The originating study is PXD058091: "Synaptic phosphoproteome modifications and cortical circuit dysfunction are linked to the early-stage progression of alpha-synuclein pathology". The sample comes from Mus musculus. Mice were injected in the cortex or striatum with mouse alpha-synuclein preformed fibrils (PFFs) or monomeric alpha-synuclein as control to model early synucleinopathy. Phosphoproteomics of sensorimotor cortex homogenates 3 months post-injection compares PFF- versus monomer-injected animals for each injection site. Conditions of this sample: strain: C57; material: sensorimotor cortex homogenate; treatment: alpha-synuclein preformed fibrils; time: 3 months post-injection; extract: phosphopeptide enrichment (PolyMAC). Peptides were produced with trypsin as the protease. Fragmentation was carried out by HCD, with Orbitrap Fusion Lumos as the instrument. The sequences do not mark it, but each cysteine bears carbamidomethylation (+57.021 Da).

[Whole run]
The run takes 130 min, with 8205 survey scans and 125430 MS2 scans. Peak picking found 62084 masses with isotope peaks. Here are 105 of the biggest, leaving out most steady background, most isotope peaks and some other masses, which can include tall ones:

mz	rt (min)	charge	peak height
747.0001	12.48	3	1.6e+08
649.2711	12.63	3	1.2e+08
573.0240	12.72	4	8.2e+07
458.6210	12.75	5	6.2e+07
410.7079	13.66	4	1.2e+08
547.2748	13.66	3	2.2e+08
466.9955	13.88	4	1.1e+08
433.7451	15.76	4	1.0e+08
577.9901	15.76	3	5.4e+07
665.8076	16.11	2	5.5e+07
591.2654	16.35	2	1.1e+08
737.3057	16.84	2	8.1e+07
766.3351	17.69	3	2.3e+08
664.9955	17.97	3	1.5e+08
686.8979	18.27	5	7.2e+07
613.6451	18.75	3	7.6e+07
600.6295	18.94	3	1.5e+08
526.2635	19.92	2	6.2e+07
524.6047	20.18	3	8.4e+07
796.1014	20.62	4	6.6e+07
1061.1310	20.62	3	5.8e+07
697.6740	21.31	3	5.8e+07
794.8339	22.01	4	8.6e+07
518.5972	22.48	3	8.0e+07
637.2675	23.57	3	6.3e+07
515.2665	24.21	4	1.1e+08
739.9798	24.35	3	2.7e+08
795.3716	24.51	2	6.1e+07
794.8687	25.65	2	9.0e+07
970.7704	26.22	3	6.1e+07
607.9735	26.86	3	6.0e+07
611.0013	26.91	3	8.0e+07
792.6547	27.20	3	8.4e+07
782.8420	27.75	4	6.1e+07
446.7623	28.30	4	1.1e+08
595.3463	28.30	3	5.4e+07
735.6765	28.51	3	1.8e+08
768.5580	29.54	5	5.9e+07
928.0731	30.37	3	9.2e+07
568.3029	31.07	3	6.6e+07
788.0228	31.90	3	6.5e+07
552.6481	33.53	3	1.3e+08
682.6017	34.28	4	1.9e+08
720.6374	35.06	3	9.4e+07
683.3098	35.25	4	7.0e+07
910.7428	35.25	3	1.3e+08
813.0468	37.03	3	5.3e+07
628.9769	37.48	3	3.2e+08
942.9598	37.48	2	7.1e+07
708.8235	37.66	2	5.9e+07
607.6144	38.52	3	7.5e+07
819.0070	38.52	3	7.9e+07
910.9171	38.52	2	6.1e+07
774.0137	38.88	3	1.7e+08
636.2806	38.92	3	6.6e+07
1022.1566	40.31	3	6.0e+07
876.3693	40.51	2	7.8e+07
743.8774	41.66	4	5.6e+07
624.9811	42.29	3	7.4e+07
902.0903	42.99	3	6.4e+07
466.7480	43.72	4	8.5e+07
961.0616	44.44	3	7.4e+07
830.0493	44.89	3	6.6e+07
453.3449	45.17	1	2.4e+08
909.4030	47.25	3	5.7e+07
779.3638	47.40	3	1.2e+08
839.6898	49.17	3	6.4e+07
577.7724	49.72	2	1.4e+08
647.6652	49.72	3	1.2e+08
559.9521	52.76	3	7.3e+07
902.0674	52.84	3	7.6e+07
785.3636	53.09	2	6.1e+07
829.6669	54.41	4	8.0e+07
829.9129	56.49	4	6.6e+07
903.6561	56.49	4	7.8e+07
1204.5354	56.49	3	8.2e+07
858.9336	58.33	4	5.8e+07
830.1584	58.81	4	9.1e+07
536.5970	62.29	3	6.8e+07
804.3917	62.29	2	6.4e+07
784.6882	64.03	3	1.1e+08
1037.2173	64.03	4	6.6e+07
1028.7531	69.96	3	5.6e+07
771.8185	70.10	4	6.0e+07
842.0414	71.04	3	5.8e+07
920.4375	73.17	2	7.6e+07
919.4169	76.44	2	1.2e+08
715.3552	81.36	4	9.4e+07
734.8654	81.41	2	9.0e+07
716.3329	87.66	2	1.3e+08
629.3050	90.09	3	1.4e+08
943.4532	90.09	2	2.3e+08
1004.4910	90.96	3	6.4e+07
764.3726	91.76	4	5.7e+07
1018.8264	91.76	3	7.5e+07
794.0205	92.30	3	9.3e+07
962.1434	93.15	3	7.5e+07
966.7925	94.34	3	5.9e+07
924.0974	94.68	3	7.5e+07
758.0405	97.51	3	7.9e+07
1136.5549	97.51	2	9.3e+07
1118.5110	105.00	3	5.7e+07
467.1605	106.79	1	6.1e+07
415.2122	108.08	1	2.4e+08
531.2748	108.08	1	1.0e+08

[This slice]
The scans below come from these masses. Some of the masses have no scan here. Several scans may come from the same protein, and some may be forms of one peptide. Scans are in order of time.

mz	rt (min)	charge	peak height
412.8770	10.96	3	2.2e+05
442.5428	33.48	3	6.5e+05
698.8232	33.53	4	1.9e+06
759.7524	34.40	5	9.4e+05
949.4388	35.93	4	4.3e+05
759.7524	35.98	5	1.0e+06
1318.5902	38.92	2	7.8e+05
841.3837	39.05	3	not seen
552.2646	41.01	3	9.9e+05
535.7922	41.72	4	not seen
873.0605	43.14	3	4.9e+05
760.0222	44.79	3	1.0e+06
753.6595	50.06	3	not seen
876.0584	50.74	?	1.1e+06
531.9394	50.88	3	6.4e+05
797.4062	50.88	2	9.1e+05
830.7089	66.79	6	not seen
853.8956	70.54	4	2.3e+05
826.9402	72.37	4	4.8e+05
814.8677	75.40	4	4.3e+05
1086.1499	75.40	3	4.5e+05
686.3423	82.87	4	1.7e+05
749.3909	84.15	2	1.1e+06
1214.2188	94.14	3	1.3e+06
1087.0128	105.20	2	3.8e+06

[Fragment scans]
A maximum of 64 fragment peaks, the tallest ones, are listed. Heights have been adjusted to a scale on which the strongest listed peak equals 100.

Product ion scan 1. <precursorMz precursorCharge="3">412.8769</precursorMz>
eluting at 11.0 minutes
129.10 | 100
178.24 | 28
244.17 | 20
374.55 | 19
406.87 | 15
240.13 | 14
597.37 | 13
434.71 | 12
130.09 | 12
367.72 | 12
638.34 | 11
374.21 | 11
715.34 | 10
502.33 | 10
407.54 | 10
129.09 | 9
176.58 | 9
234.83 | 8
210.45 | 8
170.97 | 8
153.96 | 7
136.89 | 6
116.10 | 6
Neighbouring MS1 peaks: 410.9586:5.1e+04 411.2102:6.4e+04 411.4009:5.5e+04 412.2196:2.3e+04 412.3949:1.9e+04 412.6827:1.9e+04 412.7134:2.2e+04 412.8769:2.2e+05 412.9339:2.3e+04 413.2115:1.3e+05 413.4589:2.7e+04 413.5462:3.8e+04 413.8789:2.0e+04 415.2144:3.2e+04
Sequences that fit: unidentified

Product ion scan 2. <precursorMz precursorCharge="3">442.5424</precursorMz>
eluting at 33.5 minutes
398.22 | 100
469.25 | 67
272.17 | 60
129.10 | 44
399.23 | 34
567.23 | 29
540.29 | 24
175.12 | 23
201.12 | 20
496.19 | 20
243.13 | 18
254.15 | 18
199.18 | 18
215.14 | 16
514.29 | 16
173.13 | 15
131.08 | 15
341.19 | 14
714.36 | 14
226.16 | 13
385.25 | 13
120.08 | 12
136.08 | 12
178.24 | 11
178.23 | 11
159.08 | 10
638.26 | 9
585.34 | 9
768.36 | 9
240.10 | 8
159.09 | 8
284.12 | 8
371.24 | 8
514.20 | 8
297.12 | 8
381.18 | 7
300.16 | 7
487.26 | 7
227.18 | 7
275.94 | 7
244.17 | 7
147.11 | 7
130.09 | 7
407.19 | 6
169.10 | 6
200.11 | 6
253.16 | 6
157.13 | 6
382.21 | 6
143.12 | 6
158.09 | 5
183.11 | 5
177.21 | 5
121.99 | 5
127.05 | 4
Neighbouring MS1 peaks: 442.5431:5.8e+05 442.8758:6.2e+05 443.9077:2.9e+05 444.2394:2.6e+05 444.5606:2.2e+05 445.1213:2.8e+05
Sequences that fit:
  ASLLESSAAGS(ph)PR (99%)
Peak identities:
ion	m/z
y4-H3PO4+	398.22
y5-H3PO4+	469.25
y2+	272.17
y5+	567.23
y6-H3PO4+	540.29
y1+	175.12
internal SL	201.12
y4+	496.19
internal LE	243.13
b3-H2O+	254.15
internal LL-CO	199.18
internal LE-CO	215.14
b5+	514.29
internal SL-CO	173.13
a2+	131.08
y3-H3PO4+	341.19
y8-H3PO4+	714.36
b4+	385.25
b2+	159.08
y6+	638.26
y5++	284.12
internal LL	227.18
a3+	244.17
y1-NH3+	158.09
internal SL-H2O	183.11

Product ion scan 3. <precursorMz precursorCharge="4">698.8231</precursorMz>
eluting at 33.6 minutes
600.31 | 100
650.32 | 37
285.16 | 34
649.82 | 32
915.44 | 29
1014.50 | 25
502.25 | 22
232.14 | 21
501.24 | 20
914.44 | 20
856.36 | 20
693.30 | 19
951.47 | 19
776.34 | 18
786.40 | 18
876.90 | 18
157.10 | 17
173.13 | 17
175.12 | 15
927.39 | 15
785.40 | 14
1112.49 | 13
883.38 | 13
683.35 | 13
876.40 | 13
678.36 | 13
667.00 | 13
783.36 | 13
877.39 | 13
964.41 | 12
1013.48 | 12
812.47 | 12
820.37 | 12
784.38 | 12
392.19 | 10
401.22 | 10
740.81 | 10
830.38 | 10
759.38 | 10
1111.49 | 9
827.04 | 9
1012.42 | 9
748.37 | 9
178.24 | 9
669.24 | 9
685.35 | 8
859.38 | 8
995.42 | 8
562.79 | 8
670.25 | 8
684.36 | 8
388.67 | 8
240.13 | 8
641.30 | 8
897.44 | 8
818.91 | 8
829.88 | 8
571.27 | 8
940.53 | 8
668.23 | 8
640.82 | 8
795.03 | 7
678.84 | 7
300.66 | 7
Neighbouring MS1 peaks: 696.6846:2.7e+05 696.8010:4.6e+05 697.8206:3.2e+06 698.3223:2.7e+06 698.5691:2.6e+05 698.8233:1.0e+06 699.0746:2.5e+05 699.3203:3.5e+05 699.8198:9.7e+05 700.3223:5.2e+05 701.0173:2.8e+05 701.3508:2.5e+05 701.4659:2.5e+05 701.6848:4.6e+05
Sequences that fit:
  RNSSPRSPTNS(ph)SEIFTPAHEENVR (25%)
  RNSSPRS(ph)PTNSSEIFTPAHEENVR (20%)
  RNSSPRSPTNSS(ph)EIFTPAHEENVR (15%)
  RNSS(ph)PRSPTNSSEIFTPAHEENVR (15%)
Peak identities (first sequence):
ion	m/z
y8+	951.47
y1+	175.12
b7+	785.40
y6+	783.36
y6++	392.19
b13++	740.81
b14-H3PO4++	748.37
y17-H2O++	995.42

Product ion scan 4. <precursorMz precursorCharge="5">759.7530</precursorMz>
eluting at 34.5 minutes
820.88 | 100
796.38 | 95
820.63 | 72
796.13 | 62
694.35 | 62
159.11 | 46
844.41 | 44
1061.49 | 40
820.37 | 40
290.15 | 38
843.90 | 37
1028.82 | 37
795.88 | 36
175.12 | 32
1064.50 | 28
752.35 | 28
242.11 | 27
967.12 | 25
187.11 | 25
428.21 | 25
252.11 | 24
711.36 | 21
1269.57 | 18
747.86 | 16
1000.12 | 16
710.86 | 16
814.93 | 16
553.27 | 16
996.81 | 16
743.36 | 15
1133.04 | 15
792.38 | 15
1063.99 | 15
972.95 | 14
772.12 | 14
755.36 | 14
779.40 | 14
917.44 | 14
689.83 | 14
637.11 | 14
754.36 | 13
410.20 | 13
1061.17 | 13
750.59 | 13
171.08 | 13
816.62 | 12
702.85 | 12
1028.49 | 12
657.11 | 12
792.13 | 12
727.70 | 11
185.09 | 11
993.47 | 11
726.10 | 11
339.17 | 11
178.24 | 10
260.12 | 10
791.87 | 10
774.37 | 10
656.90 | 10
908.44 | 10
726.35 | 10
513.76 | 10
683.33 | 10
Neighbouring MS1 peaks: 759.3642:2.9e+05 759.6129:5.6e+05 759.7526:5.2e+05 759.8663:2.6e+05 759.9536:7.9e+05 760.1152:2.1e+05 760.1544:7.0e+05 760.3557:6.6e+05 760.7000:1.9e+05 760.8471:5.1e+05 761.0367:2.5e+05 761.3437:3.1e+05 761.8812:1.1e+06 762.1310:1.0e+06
Sequences that fit:
  SVTSAAPPSPAT(ph)THQHSLEEPSN(deam)GIRESAPSGKDDR (90%)
Peak identities:
ion	m/z
y13++	694.35
a2+	159.11
y16++ M+1	844.41
y10+	1061.49
y2+	290.15
y16++	843.90
y1+	175.12
y20-NH3++	1064.50
internal PSG	242.11
b2+	187.11
b5-H2O+	428.21
b8+	711.36
y14-NH3++	743.36
y21-NH3++	1133.04
y20-H2O++	1063.99
y18++	972.95
y6++	339.17
internal TSA	260.12
y7+	774.37
y17++	908.44

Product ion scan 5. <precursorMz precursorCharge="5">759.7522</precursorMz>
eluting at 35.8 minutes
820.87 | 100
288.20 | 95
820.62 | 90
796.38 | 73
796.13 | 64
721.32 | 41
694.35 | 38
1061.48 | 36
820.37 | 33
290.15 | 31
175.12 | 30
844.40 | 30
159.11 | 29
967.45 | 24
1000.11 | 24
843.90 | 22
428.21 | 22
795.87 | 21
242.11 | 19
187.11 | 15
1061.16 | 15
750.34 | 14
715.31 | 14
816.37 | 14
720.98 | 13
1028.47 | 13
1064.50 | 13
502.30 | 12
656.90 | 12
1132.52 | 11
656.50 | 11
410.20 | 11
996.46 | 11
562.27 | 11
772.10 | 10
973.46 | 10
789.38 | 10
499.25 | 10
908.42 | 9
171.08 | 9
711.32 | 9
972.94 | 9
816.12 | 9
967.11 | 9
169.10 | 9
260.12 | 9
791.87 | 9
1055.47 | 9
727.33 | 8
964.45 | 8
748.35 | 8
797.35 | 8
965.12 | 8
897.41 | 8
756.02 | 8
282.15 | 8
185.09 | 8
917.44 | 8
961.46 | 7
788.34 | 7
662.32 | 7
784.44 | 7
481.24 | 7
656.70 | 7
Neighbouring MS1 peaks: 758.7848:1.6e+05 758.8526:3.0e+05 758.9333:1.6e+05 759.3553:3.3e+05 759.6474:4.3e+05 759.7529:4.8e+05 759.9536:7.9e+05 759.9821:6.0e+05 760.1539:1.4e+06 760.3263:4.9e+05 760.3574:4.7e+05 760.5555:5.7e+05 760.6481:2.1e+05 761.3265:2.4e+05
The same precursor as scan 4. A modification may sit on another residue here, which would move the fragments between the two sites. Shared peaks include scan 4's b2+, y1+, y2+, y10+, y13++, y16++, y17++ and y18++.
Sequences that fit:
  SVTSAAPPS(ph)PATTHQHSLEEPSN(deam)GIRESAPSGKDDR (90%)
Peak identities:
ion	m/z
y13++	694.35
y10+	1061.48
y2+	290.15
y1+	175.12
y16++ M+1	844.40
a2+	159.11
y16++	843.90
b5-H2O+	428.21
internal PSG	242.11
b2+	187.11
y29+++	1061.16
y20-NH3++	1064.50
y21-H2O++	1132.52
b6-H2O+	499.25
y17++	908.42
y18++	972.94
b2-H2O+	169.10
internal TSA	260.12
y18-NH3++	964.45
b15-H2O++	748.35

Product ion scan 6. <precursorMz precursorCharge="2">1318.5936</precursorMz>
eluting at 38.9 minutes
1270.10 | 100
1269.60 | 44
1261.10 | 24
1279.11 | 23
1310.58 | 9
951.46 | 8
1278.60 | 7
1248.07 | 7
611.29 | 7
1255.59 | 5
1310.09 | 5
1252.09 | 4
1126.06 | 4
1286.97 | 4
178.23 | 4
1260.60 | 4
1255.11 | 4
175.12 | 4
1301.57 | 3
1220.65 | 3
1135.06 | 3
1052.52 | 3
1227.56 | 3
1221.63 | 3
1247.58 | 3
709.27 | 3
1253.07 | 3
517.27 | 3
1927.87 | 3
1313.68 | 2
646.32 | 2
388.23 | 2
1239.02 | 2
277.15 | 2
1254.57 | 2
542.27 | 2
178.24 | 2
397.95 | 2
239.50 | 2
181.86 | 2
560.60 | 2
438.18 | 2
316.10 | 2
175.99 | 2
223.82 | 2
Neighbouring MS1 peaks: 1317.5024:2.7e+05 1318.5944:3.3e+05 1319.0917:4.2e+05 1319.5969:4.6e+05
Sequences that fit:
  NSSPRS(ph)PTNSSEIFTPAHEENVR (80%)
  NSS(ph)PRSPTNSSEIFTPAHEENVR (5%)
Peak identities (first sequence):
ion	m/z
precursor-H3PO4++ M+1	1270.10
precursor-H3PO4++	1269.60
y8+	951.46
b6-H3PO4+	611.29
precursor-NH3++	1310.09
y1+	175.12
y9+	1052.52
b6+	709.27
y22-NH3++	1253.07
y4+	517.27
y5+	646.32
y3+	388.23
b5+	542.27

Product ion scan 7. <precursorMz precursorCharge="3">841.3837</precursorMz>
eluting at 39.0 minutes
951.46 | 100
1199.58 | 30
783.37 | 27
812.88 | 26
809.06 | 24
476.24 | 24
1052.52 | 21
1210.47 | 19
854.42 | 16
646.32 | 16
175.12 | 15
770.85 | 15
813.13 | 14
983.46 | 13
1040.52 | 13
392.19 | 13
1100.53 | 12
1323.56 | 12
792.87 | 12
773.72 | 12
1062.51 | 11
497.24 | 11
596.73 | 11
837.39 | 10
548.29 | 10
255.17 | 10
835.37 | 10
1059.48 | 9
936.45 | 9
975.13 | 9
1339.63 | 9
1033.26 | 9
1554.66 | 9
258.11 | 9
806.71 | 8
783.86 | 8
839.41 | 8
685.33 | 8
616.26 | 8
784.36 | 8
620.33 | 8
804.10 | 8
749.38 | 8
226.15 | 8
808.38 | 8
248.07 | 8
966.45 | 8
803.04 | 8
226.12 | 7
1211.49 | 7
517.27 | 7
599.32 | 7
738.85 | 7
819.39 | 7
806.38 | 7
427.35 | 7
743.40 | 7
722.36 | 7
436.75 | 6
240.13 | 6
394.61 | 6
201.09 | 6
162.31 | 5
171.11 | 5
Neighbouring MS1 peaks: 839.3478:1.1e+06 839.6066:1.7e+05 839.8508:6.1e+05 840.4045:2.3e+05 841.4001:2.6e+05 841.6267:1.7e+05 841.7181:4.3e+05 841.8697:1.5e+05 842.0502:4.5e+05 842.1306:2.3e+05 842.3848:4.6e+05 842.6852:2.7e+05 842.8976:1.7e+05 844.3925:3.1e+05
Sequences that fit:
  SSPRS(ph)PTNSSEIFTPAHEENVR (55%)
  SS(ph)PRSPTNSSEIFTPAHEENVR (30%)
  S(ph)SPRSPTNSSEIFTPAHEENVR (10%)
Peak identities (first sequence):
ion	m/z
y8+	951.46
y10+	1199.58
y6+	783.37
y8++	476.24
y9+	1052.52
b11+	1210.47
y7+	854.42
y5+	646.32
y1+	175.12
b10-H3PO4+	983.46
y6++	392.19
b12+	1323.56
b5-H3PO4+	497.24
b11-H2O++	596.73
y7-NH3+	837.39
precursor-H2O+++	835.37
b14-NH3+	1554.66
y14++	808.38
y4+	517.27

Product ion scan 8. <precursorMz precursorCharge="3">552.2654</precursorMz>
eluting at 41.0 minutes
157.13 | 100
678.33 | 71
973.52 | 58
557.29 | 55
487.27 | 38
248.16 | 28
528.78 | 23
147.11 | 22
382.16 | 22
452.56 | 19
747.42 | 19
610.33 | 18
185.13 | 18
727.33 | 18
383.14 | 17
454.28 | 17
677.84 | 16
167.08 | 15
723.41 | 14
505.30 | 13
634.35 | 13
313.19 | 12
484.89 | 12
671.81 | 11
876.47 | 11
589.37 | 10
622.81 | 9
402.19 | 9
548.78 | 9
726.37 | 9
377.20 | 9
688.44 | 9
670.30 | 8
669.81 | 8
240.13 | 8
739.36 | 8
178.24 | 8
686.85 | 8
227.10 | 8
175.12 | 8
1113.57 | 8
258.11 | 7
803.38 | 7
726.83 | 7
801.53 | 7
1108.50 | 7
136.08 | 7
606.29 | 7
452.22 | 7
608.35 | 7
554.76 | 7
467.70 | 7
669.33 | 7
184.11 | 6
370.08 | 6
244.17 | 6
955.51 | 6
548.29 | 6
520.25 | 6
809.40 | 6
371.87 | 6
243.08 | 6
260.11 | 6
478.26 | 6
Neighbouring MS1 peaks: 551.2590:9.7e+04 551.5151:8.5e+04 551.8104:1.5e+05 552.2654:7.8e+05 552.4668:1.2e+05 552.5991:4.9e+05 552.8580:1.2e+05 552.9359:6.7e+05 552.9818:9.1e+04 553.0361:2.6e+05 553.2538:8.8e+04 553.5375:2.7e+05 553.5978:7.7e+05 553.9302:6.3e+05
Sequences that fit:
  AIQMGT(ph)PELEKETK (99%)
Peak identities:
ion	m/z
a2+	157.13
y8+	973.52
y10-H3PO4++	557.29
y8++	487.27
y2+	248.16
y9-H3PO4++	528.78
y1+	147.11
y6+	747.42
b2+	185.13
y12-NH3++	727.33
y4+	505.30
y5+	634.35
b3+	313.19
y11++	671.81
y7+	876.47
y11-H3PO4++	622.81
internal PELEKE	726.37
y3+	377.20
y12-H3PO4++	686.85
internal PE	227.10
y10-H3PO4+	1113.57
y12-H2O++	726.83
y10++	606.29
internal MGT(ph)	370.08
y8-H2O+	955.51
internal QM	260.11
y8-H2O++	478.26

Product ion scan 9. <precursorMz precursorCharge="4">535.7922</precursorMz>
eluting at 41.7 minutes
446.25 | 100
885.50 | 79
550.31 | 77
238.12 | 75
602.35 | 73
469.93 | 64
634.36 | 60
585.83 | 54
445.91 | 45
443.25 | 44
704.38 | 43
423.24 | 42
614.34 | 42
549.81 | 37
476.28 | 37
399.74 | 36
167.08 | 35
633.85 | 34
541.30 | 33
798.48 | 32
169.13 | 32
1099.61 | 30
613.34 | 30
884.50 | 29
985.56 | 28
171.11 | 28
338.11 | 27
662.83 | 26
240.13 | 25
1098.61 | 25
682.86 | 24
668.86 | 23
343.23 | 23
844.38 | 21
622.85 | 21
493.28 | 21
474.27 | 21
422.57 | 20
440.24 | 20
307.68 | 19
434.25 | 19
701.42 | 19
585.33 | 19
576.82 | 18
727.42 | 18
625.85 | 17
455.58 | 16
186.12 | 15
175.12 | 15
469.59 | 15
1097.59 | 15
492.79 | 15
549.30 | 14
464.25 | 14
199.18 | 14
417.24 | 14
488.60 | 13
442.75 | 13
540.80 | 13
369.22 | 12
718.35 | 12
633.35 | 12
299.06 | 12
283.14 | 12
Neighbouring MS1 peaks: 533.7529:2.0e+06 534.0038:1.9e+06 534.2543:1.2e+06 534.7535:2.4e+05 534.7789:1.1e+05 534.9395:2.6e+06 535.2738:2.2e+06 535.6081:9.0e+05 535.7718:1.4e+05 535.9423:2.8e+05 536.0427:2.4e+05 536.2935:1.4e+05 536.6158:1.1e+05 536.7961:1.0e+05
Sequences that fit:
  KS(ph)PSGPVKSPPLSPVGTTPVK (50%)
  KSPSGPVKS(ph)PPLSPVGTTPVK (20%)
  KSPS(ph)GPVKSPPLSPVGTTPVK (20%)
Peak identities (first sequence):
ion	m/z
y9+	885.50
y6+	602.35
y9++	443.25
y8++	399.74
y8+	798.48
b13-H2O++	662.83
y3+	343.23
b13-H3PO4++	622.85
b10-H3PO4++	474.27
y9-H2O++	434.25
y7+	701.42
y6-NH3+	585.33

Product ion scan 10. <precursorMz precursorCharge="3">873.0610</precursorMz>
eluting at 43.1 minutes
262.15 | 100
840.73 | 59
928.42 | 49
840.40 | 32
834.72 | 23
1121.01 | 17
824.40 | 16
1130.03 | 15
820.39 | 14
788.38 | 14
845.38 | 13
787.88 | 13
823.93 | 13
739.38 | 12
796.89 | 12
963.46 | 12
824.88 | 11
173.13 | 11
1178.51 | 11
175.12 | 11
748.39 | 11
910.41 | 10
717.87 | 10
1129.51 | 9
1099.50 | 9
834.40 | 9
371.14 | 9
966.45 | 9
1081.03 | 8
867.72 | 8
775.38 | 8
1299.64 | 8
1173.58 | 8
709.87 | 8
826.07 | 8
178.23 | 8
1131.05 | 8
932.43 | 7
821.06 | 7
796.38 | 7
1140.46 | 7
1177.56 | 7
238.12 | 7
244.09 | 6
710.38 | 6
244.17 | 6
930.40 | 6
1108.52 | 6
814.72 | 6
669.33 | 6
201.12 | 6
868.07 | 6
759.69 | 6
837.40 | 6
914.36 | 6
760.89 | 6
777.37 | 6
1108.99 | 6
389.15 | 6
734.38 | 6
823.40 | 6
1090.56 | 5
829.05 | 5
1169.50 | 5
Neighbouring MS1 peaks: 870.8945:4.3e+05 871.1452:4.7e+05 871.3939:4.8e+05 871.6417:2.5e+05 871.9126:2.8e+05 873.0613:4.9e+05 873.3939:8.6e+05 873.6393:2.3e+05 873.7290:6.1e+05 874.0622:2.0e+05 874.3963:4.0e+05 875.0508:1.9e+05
Sequences that fit:
  (ac)-MNTAPSRPS(ph)PTRRDPYSFGDSR (80%)
  (ac)-MNTAPS(ph)RPSPTRRDPYSFGDSR (10%)
Peak identities (first sequence):
ion	m/z
y2+	262.15
precursor-H3PO4+++ M+1	840.73
y8+	928.42
precursor-H3PO4+++	840.40
b19++	1121.01
b13++ M+1	788.38
b14++	845.38
b13++	787.88
b14-H3PO4++ M+1	796.89
b20++	1178.51
y1+	175.12
y8-H2O+	910.41
b20-H3PO4++	1129.51
b3-H2O+	371.14
b9-H3PO4+	966.45
y21-H3PO4++	1173.58
b14-H3PO4++	796.38
y13++	777.37
b3+	389.15
b20-H2O++	1169.50

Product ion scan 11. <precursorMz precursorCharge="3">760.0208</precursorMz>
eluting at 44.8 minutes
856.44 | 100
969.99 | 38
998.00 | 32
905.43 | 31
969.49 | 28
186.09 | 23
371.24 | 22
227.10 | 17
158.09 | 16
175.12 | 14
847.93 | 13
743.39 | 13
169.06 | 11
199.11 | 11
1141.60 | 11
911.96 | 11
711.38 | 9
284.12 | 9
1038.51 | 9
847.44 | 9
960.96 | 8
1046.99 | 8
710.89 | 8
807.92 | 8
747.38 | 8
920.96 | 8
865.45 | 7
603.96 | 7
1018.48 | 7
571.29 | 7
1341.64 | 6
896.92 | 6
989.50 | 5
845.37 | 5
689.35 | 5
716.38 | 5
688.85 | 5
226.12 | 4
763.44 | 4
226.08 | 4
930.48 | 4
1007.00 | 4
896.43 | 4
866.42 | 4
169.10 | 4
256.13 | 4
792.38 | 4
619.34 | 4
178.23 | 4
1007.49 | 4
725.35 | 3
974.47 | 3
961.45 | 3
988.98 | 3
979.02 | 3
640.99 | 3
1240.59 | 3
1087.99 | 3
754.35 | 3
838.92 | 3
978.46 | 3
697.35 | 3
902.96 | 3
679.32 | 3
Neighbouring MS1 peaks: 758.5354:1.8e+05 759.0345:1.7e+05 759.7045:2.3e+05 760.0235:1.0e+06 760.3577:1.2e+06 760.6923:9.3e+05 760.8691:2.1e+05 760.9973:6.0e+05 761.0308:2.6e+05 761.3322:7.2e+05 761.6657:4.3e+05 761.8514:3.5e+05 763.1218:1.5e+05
Sequences that fit:
  NAGPEPETSRPSPLGSYS(ph)PVR (80%)
  NAGPEPETSRPSPLGS(ph)YSPVR (15%)
Peak identities (first sequence):
ion	m/z
y16-H3PO4++	856.44
y18-H3PO4++ M+1	969.99
y19-H3PO4++	998.00
y16++	905.43
y18-H3PO4++	969.49
b2+	186.09
y3+	371.24
internal PE	227.10
a2+	158.09
y1+	175.12
y14-H3PO4++	743.39
b2-NH3+	169.06
internal PE-CO	199.11
y11-H3PO4+	1141.60
internal GPE	284.12
y19++	1046.99
y15-H3PO4++	807.92
y7-H3PO4+	747.38
y17-H3PO4++	920.96
y18++	1018.48
y16-NH3++	896.92
internal AGP	226.12
b3-NH3+	226.08
y16-H2O++	896.43
y14++	792.38
precursor-NH3+++	754.35
y18+++	679.32

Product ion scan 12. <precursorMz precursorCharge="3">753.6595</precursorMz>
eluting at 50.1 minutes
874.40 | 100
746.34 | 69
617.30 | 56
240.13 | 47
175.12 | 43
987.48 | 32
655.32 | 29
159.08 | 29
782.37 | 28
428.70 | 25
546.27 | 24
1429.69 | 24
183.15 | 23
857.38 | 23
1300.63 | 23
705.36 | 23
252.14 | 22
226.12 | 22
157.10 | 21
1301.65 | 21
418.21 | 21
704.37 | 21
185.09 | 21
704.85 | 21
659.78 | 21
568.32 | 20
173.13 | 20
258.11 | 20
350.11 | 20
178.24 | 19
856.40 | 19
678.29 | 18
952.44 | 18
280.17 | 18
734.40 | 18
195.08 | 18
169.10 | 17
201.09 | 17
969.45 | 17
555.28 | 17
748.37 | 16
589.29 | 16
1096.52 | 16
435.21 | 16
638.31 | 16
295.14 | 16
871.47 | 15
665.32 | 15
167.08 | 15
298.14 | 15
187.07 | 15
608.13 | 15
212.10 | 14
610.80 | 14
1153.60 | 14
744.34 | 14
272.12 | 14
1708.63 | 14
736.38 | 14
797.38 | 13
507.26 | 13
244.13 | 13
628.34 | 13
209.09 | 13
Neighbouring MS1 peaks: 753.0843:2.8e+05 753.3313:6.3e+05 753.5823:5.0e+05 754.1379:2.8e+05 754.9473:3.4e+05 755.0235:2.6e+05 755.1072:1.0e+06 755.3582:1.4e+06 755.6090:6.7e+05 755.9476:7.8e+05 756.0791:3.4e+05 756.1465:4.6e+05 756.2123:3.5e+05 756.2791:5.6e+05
Sequences that fit:
  ASVGDSSQEFS(ph)PIQEAQQDR (98%)
Peak identities:
ion	m/z
y7+	874.40
y6+	746.34
y5+	617.30
b3-H2O+	240.13
y1+	175.12
y8+	987.48
b2+	159.08
y7-H2O++	428.70
y4+	546.27
y7-NH3+	857.38
y11-H3PO4+	1300.63
internal SVG-H2O	226.12
y3+	418.21
internal VGD	272.12
internal SVG	244.13

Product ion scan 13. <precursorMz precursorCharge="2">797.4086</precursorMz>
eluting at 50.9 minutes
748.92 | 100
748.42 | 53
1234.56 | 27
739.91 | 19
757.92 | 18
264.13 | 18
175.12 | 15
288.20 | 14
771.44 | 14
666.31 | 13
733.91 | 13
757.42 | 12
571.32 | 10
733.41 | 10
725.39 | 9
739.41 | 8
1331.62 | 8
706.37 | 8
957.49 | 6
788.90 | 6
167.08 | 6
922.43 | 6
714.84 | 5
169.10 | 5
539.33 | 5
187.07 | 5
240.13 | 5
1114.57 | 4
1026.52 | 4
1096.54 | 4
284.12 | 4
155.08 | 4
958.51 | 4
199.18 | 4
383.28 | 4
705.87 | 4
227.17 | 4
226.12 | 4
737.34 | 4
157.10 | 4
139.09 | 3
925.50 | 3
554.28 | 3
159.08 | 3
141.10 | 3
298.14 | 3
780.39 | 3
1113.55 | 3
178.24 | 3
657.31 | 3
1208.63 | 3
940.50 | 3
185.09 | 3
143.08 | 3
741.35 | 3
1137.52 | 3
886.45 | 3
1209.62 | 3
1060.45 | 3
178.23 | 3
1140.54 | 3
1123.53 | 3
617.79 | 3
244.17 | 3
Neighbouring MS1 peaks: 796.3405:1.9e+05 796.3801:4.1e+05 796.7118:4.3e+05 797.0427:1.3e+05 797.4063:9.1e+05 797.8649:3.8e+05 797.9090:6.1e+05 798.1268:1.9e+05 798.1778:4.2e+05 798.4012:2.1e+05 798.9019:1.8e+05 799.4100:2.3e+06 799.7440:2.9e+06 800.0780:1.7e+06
Sequences that fit:
  LLRSS(ph)ADSLPGELR (80%)
  LLRS(ph)SADSLPGELR (15%)
Peak identities (first sequence):
ion	m/z
precursor-H3PO4++	748.42
y1+	175.12
y2+	288.20
y7+	771.44
y5+	571.32
b7-H3PO4+	725.39
y9+	957.49
precursor-NH3++	788.90
b5-H3PO4+	539.33
y10-H3PO4+	1026.52
internal PGE	284.12
a2+	199.18
b3+	383.28
b2+	227.17
b9-H3PO4+	925.50
y11-H3PO4+	1113.55
b12-H3PO4+	1208.63
y8+	886.45

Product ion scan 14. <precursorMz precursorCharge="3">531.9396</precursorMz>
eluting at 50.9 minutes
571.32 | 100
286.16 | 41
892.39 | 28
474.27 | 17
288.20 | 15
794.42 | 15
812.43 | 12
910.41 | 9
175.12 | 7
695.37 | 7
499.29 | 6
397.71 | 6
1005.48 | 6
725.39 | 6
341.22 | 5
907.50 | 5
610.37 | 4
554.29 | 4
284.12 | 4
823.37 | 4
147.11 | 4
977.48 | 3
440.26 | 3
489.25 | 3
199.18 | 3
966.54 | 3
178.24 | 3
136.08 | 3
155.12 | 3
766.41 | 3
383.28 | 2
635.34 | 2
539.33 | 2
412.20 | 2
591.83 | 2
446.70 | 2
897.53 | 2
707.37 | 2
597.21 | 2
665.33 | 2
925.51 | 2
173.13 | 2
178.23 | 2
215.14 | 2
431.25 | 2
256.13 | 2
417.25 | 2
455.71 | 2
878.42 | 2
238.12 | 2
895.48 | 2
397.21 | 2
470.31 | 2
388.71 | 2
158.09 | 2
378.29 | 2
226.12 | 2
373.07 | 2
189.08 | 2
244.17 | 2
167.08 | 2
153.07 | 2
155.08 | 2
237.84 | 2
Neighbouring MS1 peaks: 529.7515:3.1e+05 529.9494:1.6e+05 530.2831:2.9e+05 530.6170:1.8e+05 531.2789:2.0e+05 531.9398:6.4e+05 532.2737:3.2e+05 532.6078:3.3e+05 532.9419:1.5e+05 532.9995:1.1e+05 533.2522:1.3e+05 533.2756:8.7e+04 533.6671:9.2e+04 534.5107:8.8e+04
Sequences that fit:
  LLRSS(ph)ADSLPGELR (90%)
  LLRS(ph)SADSLPGELR (10%)
Peak identities (first sequence):
ion	m/z
y5+	571.32
y5++	286.16
b8-H2O+	892.39
y4+	474.27
y2+	288.20
b8-H3PO4+	812.43
b8+	910.41
y1+	175.12
b9-H2O+	1005.48
b7-H3PO4+	725.39
b6-H3PO4+	610.37
y5-NH3+	554.29
internal PGE	284.12
b7+	823.37
a2+	199.18
b3+	383.28
y12-H3PO4++	635.34
b5-H3PO4+	539.33
b8-H2O++	446.70
b9-H3PO4+	925.51
y3+	417.25
b8++	455.71
internal LPGE	397.21
b4+	470.31
y1-NH3+	158.09
internal PG	155.08

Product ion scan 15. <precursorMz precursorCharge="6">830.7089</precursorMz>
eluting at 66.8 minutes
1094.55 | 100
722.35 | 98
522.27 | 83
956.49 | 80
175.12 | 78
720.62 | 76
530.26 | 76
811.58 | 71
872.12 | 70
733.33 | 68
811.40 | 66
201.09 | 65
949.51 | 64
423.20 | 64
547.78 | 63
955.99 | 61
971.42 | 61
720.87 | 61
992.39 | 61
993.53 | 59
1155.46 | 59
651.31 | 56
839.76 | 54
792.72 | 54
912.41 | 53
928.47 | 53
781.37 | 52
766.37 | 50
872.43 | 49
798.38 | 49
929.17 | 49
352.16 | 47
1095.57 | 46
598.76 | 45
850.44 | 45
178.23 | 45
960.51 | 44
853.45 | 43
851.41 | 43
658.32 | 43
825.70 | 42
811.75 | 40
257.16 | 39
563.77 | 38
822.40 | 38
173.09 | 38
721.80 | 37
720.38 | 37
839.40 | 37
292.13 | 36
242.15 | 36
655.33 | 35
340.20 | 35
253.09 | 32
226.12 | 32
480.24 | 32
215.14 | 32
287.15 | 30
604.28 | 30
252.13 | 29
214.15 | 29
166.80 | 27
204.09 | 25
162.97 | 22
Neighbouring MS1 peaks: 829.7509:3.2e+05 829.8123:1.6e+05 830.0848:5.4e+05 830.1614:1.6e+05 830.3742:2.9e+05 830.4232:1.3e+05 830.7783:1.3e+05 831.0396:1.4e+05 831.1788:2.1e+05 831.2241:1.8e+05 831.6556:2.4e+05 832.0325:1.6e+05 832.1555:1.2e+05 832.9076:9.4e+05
Sequences that fit: no peptide assigned

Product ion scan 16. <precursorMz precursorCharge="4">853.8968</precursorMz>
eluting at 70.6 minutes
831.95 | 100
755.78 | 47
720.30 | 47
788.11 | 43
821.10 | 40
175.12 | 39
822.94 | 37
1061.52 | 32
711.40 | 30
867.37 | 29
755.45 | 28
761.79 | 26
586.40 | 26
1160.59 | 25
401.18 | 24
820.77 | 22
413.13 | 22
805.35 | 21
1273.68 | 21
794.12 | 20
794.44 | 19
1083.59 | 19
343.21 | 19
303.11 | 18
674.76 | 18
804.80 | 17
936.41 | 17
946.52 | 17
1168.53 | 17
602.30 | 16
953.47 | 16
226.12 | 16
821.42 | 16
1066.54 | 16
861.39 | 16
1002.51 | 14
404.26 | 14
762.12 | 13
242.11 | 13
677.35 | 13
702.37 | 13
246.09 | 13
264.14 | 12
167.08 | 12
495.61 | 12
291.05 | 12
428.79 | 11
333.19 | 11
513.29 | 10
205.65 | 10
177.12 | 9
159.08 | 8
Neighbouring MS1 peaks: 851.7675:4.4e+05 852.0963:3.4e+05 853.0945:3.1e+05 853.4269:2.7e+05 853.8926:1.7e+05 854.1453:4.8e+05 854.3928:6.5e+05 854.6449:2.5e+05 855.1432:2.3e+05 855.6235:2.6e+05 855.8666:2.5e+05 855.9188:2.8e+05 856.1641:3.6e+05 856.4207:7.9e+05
Sequences that fit:
  REDGFDFSNEADSSIPGS(ph)PIQHGSTDLGIKR (30%)
  REDGFDFS(ph)NEADSSIPGSPIQHGSTDLGIKR (25%)
  REDGFDFSNEADS(ph)SIPGSPIQHGSTDLGIKR (20%)
  REDGFDFSNEADSS(ph)IPGSPIQHGSTDLGIKR (15%)
Peak identities (first sequence):
ion	m/z
b6+	720.30
y1+	175.12
y16-H3PO4++	822.94
y13++	711.40
b7+	867.37
y5+	586.40
b3+	401.18
y10+	1083.59

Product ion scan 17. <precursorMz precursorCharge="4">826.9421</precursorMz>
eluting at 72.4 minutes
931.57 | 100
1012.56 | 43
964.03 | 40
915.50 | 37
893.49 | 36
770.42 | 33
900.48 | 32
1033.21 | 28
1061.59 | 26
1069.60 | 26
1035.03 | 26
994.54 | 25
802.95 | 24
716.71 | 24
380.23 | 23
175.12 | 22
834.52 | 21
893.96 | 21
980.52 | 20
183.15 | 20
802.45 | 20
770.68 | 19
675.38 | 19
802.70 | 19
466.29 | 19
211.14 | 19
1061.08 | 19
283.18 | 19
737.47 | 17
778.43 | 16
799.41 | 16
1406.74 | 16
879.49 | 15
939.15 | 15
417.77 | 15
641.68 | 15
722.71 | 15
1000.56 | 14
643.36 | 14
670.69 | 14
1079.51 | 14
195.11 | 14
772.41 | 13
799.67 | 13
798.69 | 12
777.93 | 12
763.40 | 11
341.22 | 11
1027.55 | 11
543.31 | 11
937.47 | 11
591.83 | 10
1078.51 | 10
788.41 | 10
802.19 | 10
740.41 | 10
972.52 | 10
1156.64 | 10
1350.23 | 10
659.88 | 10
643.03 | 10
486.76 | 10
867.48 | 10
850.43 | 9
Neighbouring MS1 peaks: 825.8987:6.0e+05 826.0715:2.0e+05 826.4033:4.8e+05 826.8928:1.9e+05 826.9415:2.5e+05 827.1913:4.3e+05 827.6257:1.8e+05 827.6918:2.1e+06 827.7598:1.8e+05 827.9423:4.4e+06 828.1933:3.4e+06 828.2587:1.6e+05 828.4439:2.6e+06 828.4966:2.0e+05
Sequences that fit: no peptide assigned

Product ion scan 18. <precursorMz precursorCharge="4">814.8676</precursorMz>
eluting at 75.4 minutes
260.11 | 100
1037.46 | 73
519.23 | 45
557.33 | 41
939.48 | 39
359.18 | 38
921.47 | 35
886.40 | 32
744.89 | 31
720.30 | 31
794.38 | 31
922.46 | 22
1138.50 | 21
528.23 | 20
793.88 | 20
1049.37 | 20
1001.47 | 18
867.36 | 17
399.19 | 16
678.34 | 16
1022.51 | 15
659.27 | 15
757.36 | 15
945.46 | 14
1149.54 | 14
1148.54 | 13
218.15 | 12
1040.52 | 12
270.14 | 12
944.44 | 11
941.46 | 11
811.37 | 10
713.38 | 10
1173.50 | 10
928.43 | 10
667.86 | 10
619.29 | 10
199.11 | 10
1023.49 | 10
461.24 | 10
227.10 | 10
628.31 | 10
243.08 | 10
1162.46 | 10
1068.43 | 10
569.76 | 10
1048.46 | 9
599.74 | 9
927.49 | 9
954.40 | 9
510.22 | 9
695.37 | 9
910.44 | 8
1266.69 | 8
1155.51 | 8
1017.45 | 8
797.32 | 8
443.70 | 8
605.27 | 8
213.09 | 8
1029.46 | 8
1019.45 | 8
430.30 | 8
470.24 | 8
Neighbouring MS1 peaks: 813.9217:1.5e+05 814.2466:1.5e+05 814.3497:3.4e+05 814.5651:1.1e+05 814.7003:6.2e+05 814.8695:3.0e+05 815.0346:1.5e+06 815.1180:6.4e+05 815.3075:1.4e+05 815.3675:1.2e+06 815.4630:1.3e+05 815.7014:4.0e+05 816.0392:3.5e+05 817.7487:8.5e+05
Sequences that fit:
  REDGFDFSNEADSSIPGS(ph)PIQHGSTDLGIK (90%)
Peak identities:
ion	m/z
b29+++	1037.46
y15-H3PO4++	744.89
b6+	720.30
y15++ M+1	794.38
y15++	793.88
b7+	867.36
y13-H3PO4++	667.86
b9+	1068.43
y9+	927.49
b8+	954.40
b5+	605.27
y4+	430.30
Further peaks fit a co-eluting peptide: DMHGDSEYNIMFGPDICGPGTK (3+), giving y6+ 619.29, y10+ 1001.47, y11+ 1148.54, b10+ 1162.46

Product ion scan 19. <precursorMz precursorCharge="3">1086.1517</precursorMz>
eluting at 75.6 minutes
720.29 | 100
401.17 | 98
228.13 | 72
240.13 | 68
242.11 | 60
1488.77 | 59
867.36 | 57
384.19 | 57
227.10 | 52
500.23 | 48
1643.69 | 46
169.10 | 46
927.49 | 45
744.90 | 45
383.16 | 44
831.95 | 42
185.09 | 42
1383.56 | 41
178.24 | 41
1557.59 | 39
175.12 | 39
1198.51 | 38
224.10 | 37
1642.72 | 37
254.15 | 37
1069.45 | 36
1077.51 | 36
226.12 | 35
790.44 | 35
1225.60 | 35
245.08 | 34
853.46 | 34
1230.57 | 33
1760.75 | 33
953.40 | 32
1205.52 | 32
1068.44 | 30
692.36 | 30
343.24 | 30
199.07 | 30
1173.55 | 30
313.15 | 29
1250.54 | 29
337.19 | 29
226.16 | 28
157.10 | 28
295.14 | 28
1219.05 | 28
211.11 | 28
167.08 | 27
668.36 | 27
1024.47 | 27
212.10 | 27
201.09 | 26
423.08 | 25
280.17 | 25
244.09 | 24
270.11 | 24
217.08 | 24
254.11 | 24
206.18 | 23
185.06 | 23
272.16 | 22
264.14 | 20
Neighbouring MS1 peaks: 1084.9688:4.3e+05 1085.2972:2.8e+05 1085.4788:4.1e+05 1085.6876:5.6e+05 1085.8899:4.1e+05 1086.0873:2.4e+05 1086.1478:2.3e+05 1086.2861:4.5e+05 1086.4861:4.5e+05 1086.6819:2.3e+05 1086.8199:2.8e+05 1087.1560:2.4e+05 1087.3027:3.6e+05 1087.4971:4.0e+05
Same neutral mass as scan 18, in a different charge state and at about the same time. Shared peaks include that scan's b6+, b7+, b9+ and y9+.
Sequences that fit:
  REDGFDFSNEADSSIPGS(ph)PIQHGSTDLGIK (85%)
Peak identities:
ion	m/z
b6+	720.29
b3+	401.17
y15-H3PO4+	1488.77
b7+	867.36
y9+	927.49
y15-H3PO4++	744.90
b12+	1383.56
b14+	1557.59
b9+ M+1	1069.45
y8+	790.44
b9+	1068.44

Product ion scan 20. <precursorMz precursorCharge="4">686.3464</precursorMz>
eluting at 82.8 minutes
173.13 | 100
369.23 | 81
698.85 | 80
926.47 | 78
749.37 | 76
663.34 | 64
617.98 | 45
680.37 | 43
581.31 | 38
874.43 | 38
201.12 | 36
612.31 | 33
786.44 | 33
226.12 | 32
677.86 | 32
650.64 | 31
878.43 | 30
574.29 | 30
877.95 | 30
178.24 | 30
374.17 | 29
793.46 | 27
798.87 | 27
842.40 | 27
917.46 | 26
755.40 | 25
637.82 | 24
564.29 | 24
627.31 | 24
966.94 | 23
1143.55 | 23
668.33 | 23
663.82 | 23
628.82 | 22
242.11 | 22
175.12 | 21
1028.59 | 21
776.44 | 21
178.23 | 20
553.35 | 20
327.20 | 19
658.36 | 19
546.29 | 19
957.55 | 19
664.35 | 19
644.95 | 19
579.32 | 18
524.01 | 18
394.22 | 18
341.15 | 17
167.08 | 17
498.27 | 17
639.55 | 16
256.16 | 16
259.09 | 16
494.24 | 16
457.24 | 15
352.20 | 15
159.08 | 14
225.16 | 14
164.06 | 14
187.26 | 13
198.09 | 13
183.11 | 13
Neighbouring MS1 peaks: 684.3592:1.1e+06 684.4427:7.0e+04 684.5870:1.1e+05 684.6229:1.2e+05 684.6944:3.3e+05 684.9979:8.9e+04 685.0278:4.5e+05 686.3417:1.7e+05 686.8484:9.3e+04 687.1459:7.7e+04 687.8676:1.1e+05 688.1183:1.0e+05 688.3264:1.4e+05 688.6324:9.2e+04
Sequences that fit:
  AAGPGNLVLPGSLTAS(ph)LECVKEEPPR (95%)
Peak identities:
ion	m/z
internal SL-CO	173.13
y3+	369.23
y12-H3PO4++	698.85
y17-H3PO4++	926.47
y13-H3PO4++	749.37
b8-NH3+	663.34
b8+	680.37
b7+	581.31
internal SL	201.12
internal AGP	226.12
y17+++	650.64
y16-H3PO4++	877.95
b9+	793.46
y6+	755.40
b7-NH3+	564.29
y5+	627.31
y17-NH3++	966.94
y9+	1143.55
y10++	628.82
internal PGS	242.11
y1+	175.12
b9-NH3+	776.44
internal NLV	327.20
y4+	498.27
internal EE	259.09
y3-NH3+	352.20
internal SL-H2O	183.11

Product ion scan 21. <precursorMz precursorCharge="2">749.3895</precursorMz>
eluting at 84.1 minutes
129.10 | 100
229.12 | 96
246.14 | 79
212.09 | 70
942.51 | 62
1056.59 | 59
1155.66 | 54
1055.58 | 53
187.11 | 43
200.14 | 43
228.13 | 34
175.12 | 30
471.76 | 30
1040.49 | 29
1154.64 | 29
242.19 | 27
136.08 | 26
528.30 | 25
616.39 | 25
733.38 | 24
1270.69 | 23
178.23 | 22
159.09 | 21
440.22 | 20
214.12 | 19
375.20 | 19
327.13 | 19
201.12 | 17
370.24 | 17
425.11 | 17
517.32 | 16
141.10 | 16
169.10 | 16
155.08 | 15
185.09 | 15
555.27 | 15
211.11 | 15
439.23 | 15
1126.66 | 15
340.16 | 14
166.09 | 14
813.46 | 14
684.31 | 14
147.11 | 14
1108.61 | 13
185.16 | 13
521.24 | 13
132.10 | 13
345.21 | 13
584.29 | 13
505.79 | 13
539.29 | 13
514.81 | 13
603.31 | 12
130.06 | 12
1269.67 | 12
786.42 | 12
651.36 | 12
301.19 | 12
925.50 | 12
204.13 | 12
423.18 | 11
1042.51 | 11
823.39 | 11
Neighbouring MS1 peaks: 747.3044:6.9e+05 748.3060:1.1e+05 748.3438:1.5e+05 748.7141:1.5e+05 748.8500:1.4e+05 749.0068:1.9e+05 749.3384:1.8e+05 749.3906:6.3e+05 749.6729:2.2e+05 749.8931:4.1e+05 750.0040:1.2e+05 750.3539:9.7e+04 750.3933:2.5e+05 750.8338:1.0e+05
Sequences that fit:
  LKQFVS(ph)QELVNL (99%)
Peak identities:
ion	m/z
y2-NH3+	229.12
y2+	246.14
b8-H3PO4+	942.51
b9-H3PO4+ M+1	1056.59
b9-H3PO4+	1055.58
y2-H2O+	228.13
b8-H3PO4++	471.76
b8+	1040.49
b10-H3PO4+	1154.64
b2+	242.19
b9-H3PO4++	528.30
b5+	616.39
internal QFV	375.20
b3+	370.24
internal S(ph)QE	425.11
b4+	517.32
b7-H3PO4+	813.46
y1+	132.10
y3+	345.21

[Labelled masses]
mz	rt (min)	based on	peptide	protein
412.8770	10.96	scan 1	no label	-
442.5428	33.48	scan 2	ASLLESSAAGS(ph)PR	Akap5
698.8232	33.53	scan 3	RNSSPRSPTNS(ph)SEIFTPAHEENVR (only a guess)	Mcrip1, if the peptide is right
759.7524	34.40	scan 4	SVTSAAPPSPAT(ph)THQHSLEEPSN(deam)GIRESAPSGKDDR	Akap5
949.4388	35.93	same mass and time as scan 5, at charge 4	SVTSAAPPS(ph)PATTHQHSLEEPSN(deam)GIRESAPSGKDDR	Akap5
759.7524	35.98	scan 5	SVTSAAPPS(ph)PATTHQHSLEEPSN(deam)GIRESAPSGKDDR	Akap5
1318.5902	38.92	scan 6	NSSPRS(ph)PTNSSEIFTPAHEENVR (site uncertain)	Mcrip1
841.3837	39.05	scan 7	SSPRS(ph)PTNSSEIFTPAHEENVR (site uncertain)	Mcrip1
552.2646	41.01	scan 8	AIQMGT(ph)PELEKETK	Akap5
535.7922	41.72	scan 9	KS(ph)PSGPVKSPPLSPVGTTPVK (site uncertain)	Ashwin (Q922M7)
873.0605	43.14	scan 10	(ac)-MNTAPSRPS(ph)PTRRDPYSFGDSR (site uncertain)	Ncoa5
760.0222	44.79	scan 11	NAGPEPETSRPSPLGSYS(ph)PVR (site uncertain)	Rusc2
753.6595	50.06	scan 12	ASVGDSSQEFS(ph)PIQEAQQDR	Rusc2
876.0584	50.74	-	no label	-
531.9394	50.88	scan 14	LLRSS(ph)ADSLPGELR (site uncertain)	a variant or close relative of Ncoa5
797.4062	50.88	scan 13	LLRSS(ph)ADSLPGELR (site uncertain)	a variant or close relative of Ncoa5
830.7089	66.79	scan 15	no label	-
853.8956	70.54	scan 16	REDGFDFSNEADSSIPGS(ph)PIQHGSTDLGIKR (site uncertain)	Hycc2
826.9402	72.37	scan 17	no label	-
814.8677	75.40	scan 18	REDGFDFSNEADSSIPGS(ph)PIQHGSTDLGIK	Hycc2
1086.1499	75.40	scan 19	REDGFDFSNEADSSIPGS(ph)PIQHGSTDLGIK	Hycc2
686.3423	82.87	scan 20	AAGPGNLVLPGSLTAS(ph)LECVKEEPPR	Amer2
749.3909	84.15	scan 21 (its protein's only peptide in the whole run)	LKQFVS(ph)QELVNL	Abhd17b (rests on one peptide)
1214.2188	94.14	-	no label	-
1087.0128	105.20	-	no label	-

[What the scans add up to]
- Scans 2, 4, 5 and 8: 3 peptides of A-kinase anchor protein 5 (Akap5, D3YVF0). These scans cover residues 215-228 and 241-289 of its 745 residues.
- Scans 6 and 7: 2 peptides of Mapk-regulated corepressor-interacting protein 1 (Mcrip1, Q3UGS4). These scans cover residues 16-38 of its 97 residues. Scan 3 may belong here too.
- Scans 10, 13 and 14: 2 peptides of Nuclear receptor coactivator 5 (Ncoa5, Q91W39) or of its close relatives.
- Scans 11 and 12: 2 peptides of AP-4 complex accessory subunit RUSC2 (Rusc2, Q3V1Z0). These scans cover residues 570-589 and 768-788 of its 1523 residues.
- Scans 16, 18 and 19: 2 peptides of Isoform 2 of Hyccin 2 (Hycc2, Q8C729-2). These scans cover residues 329-359 of its 586 residues.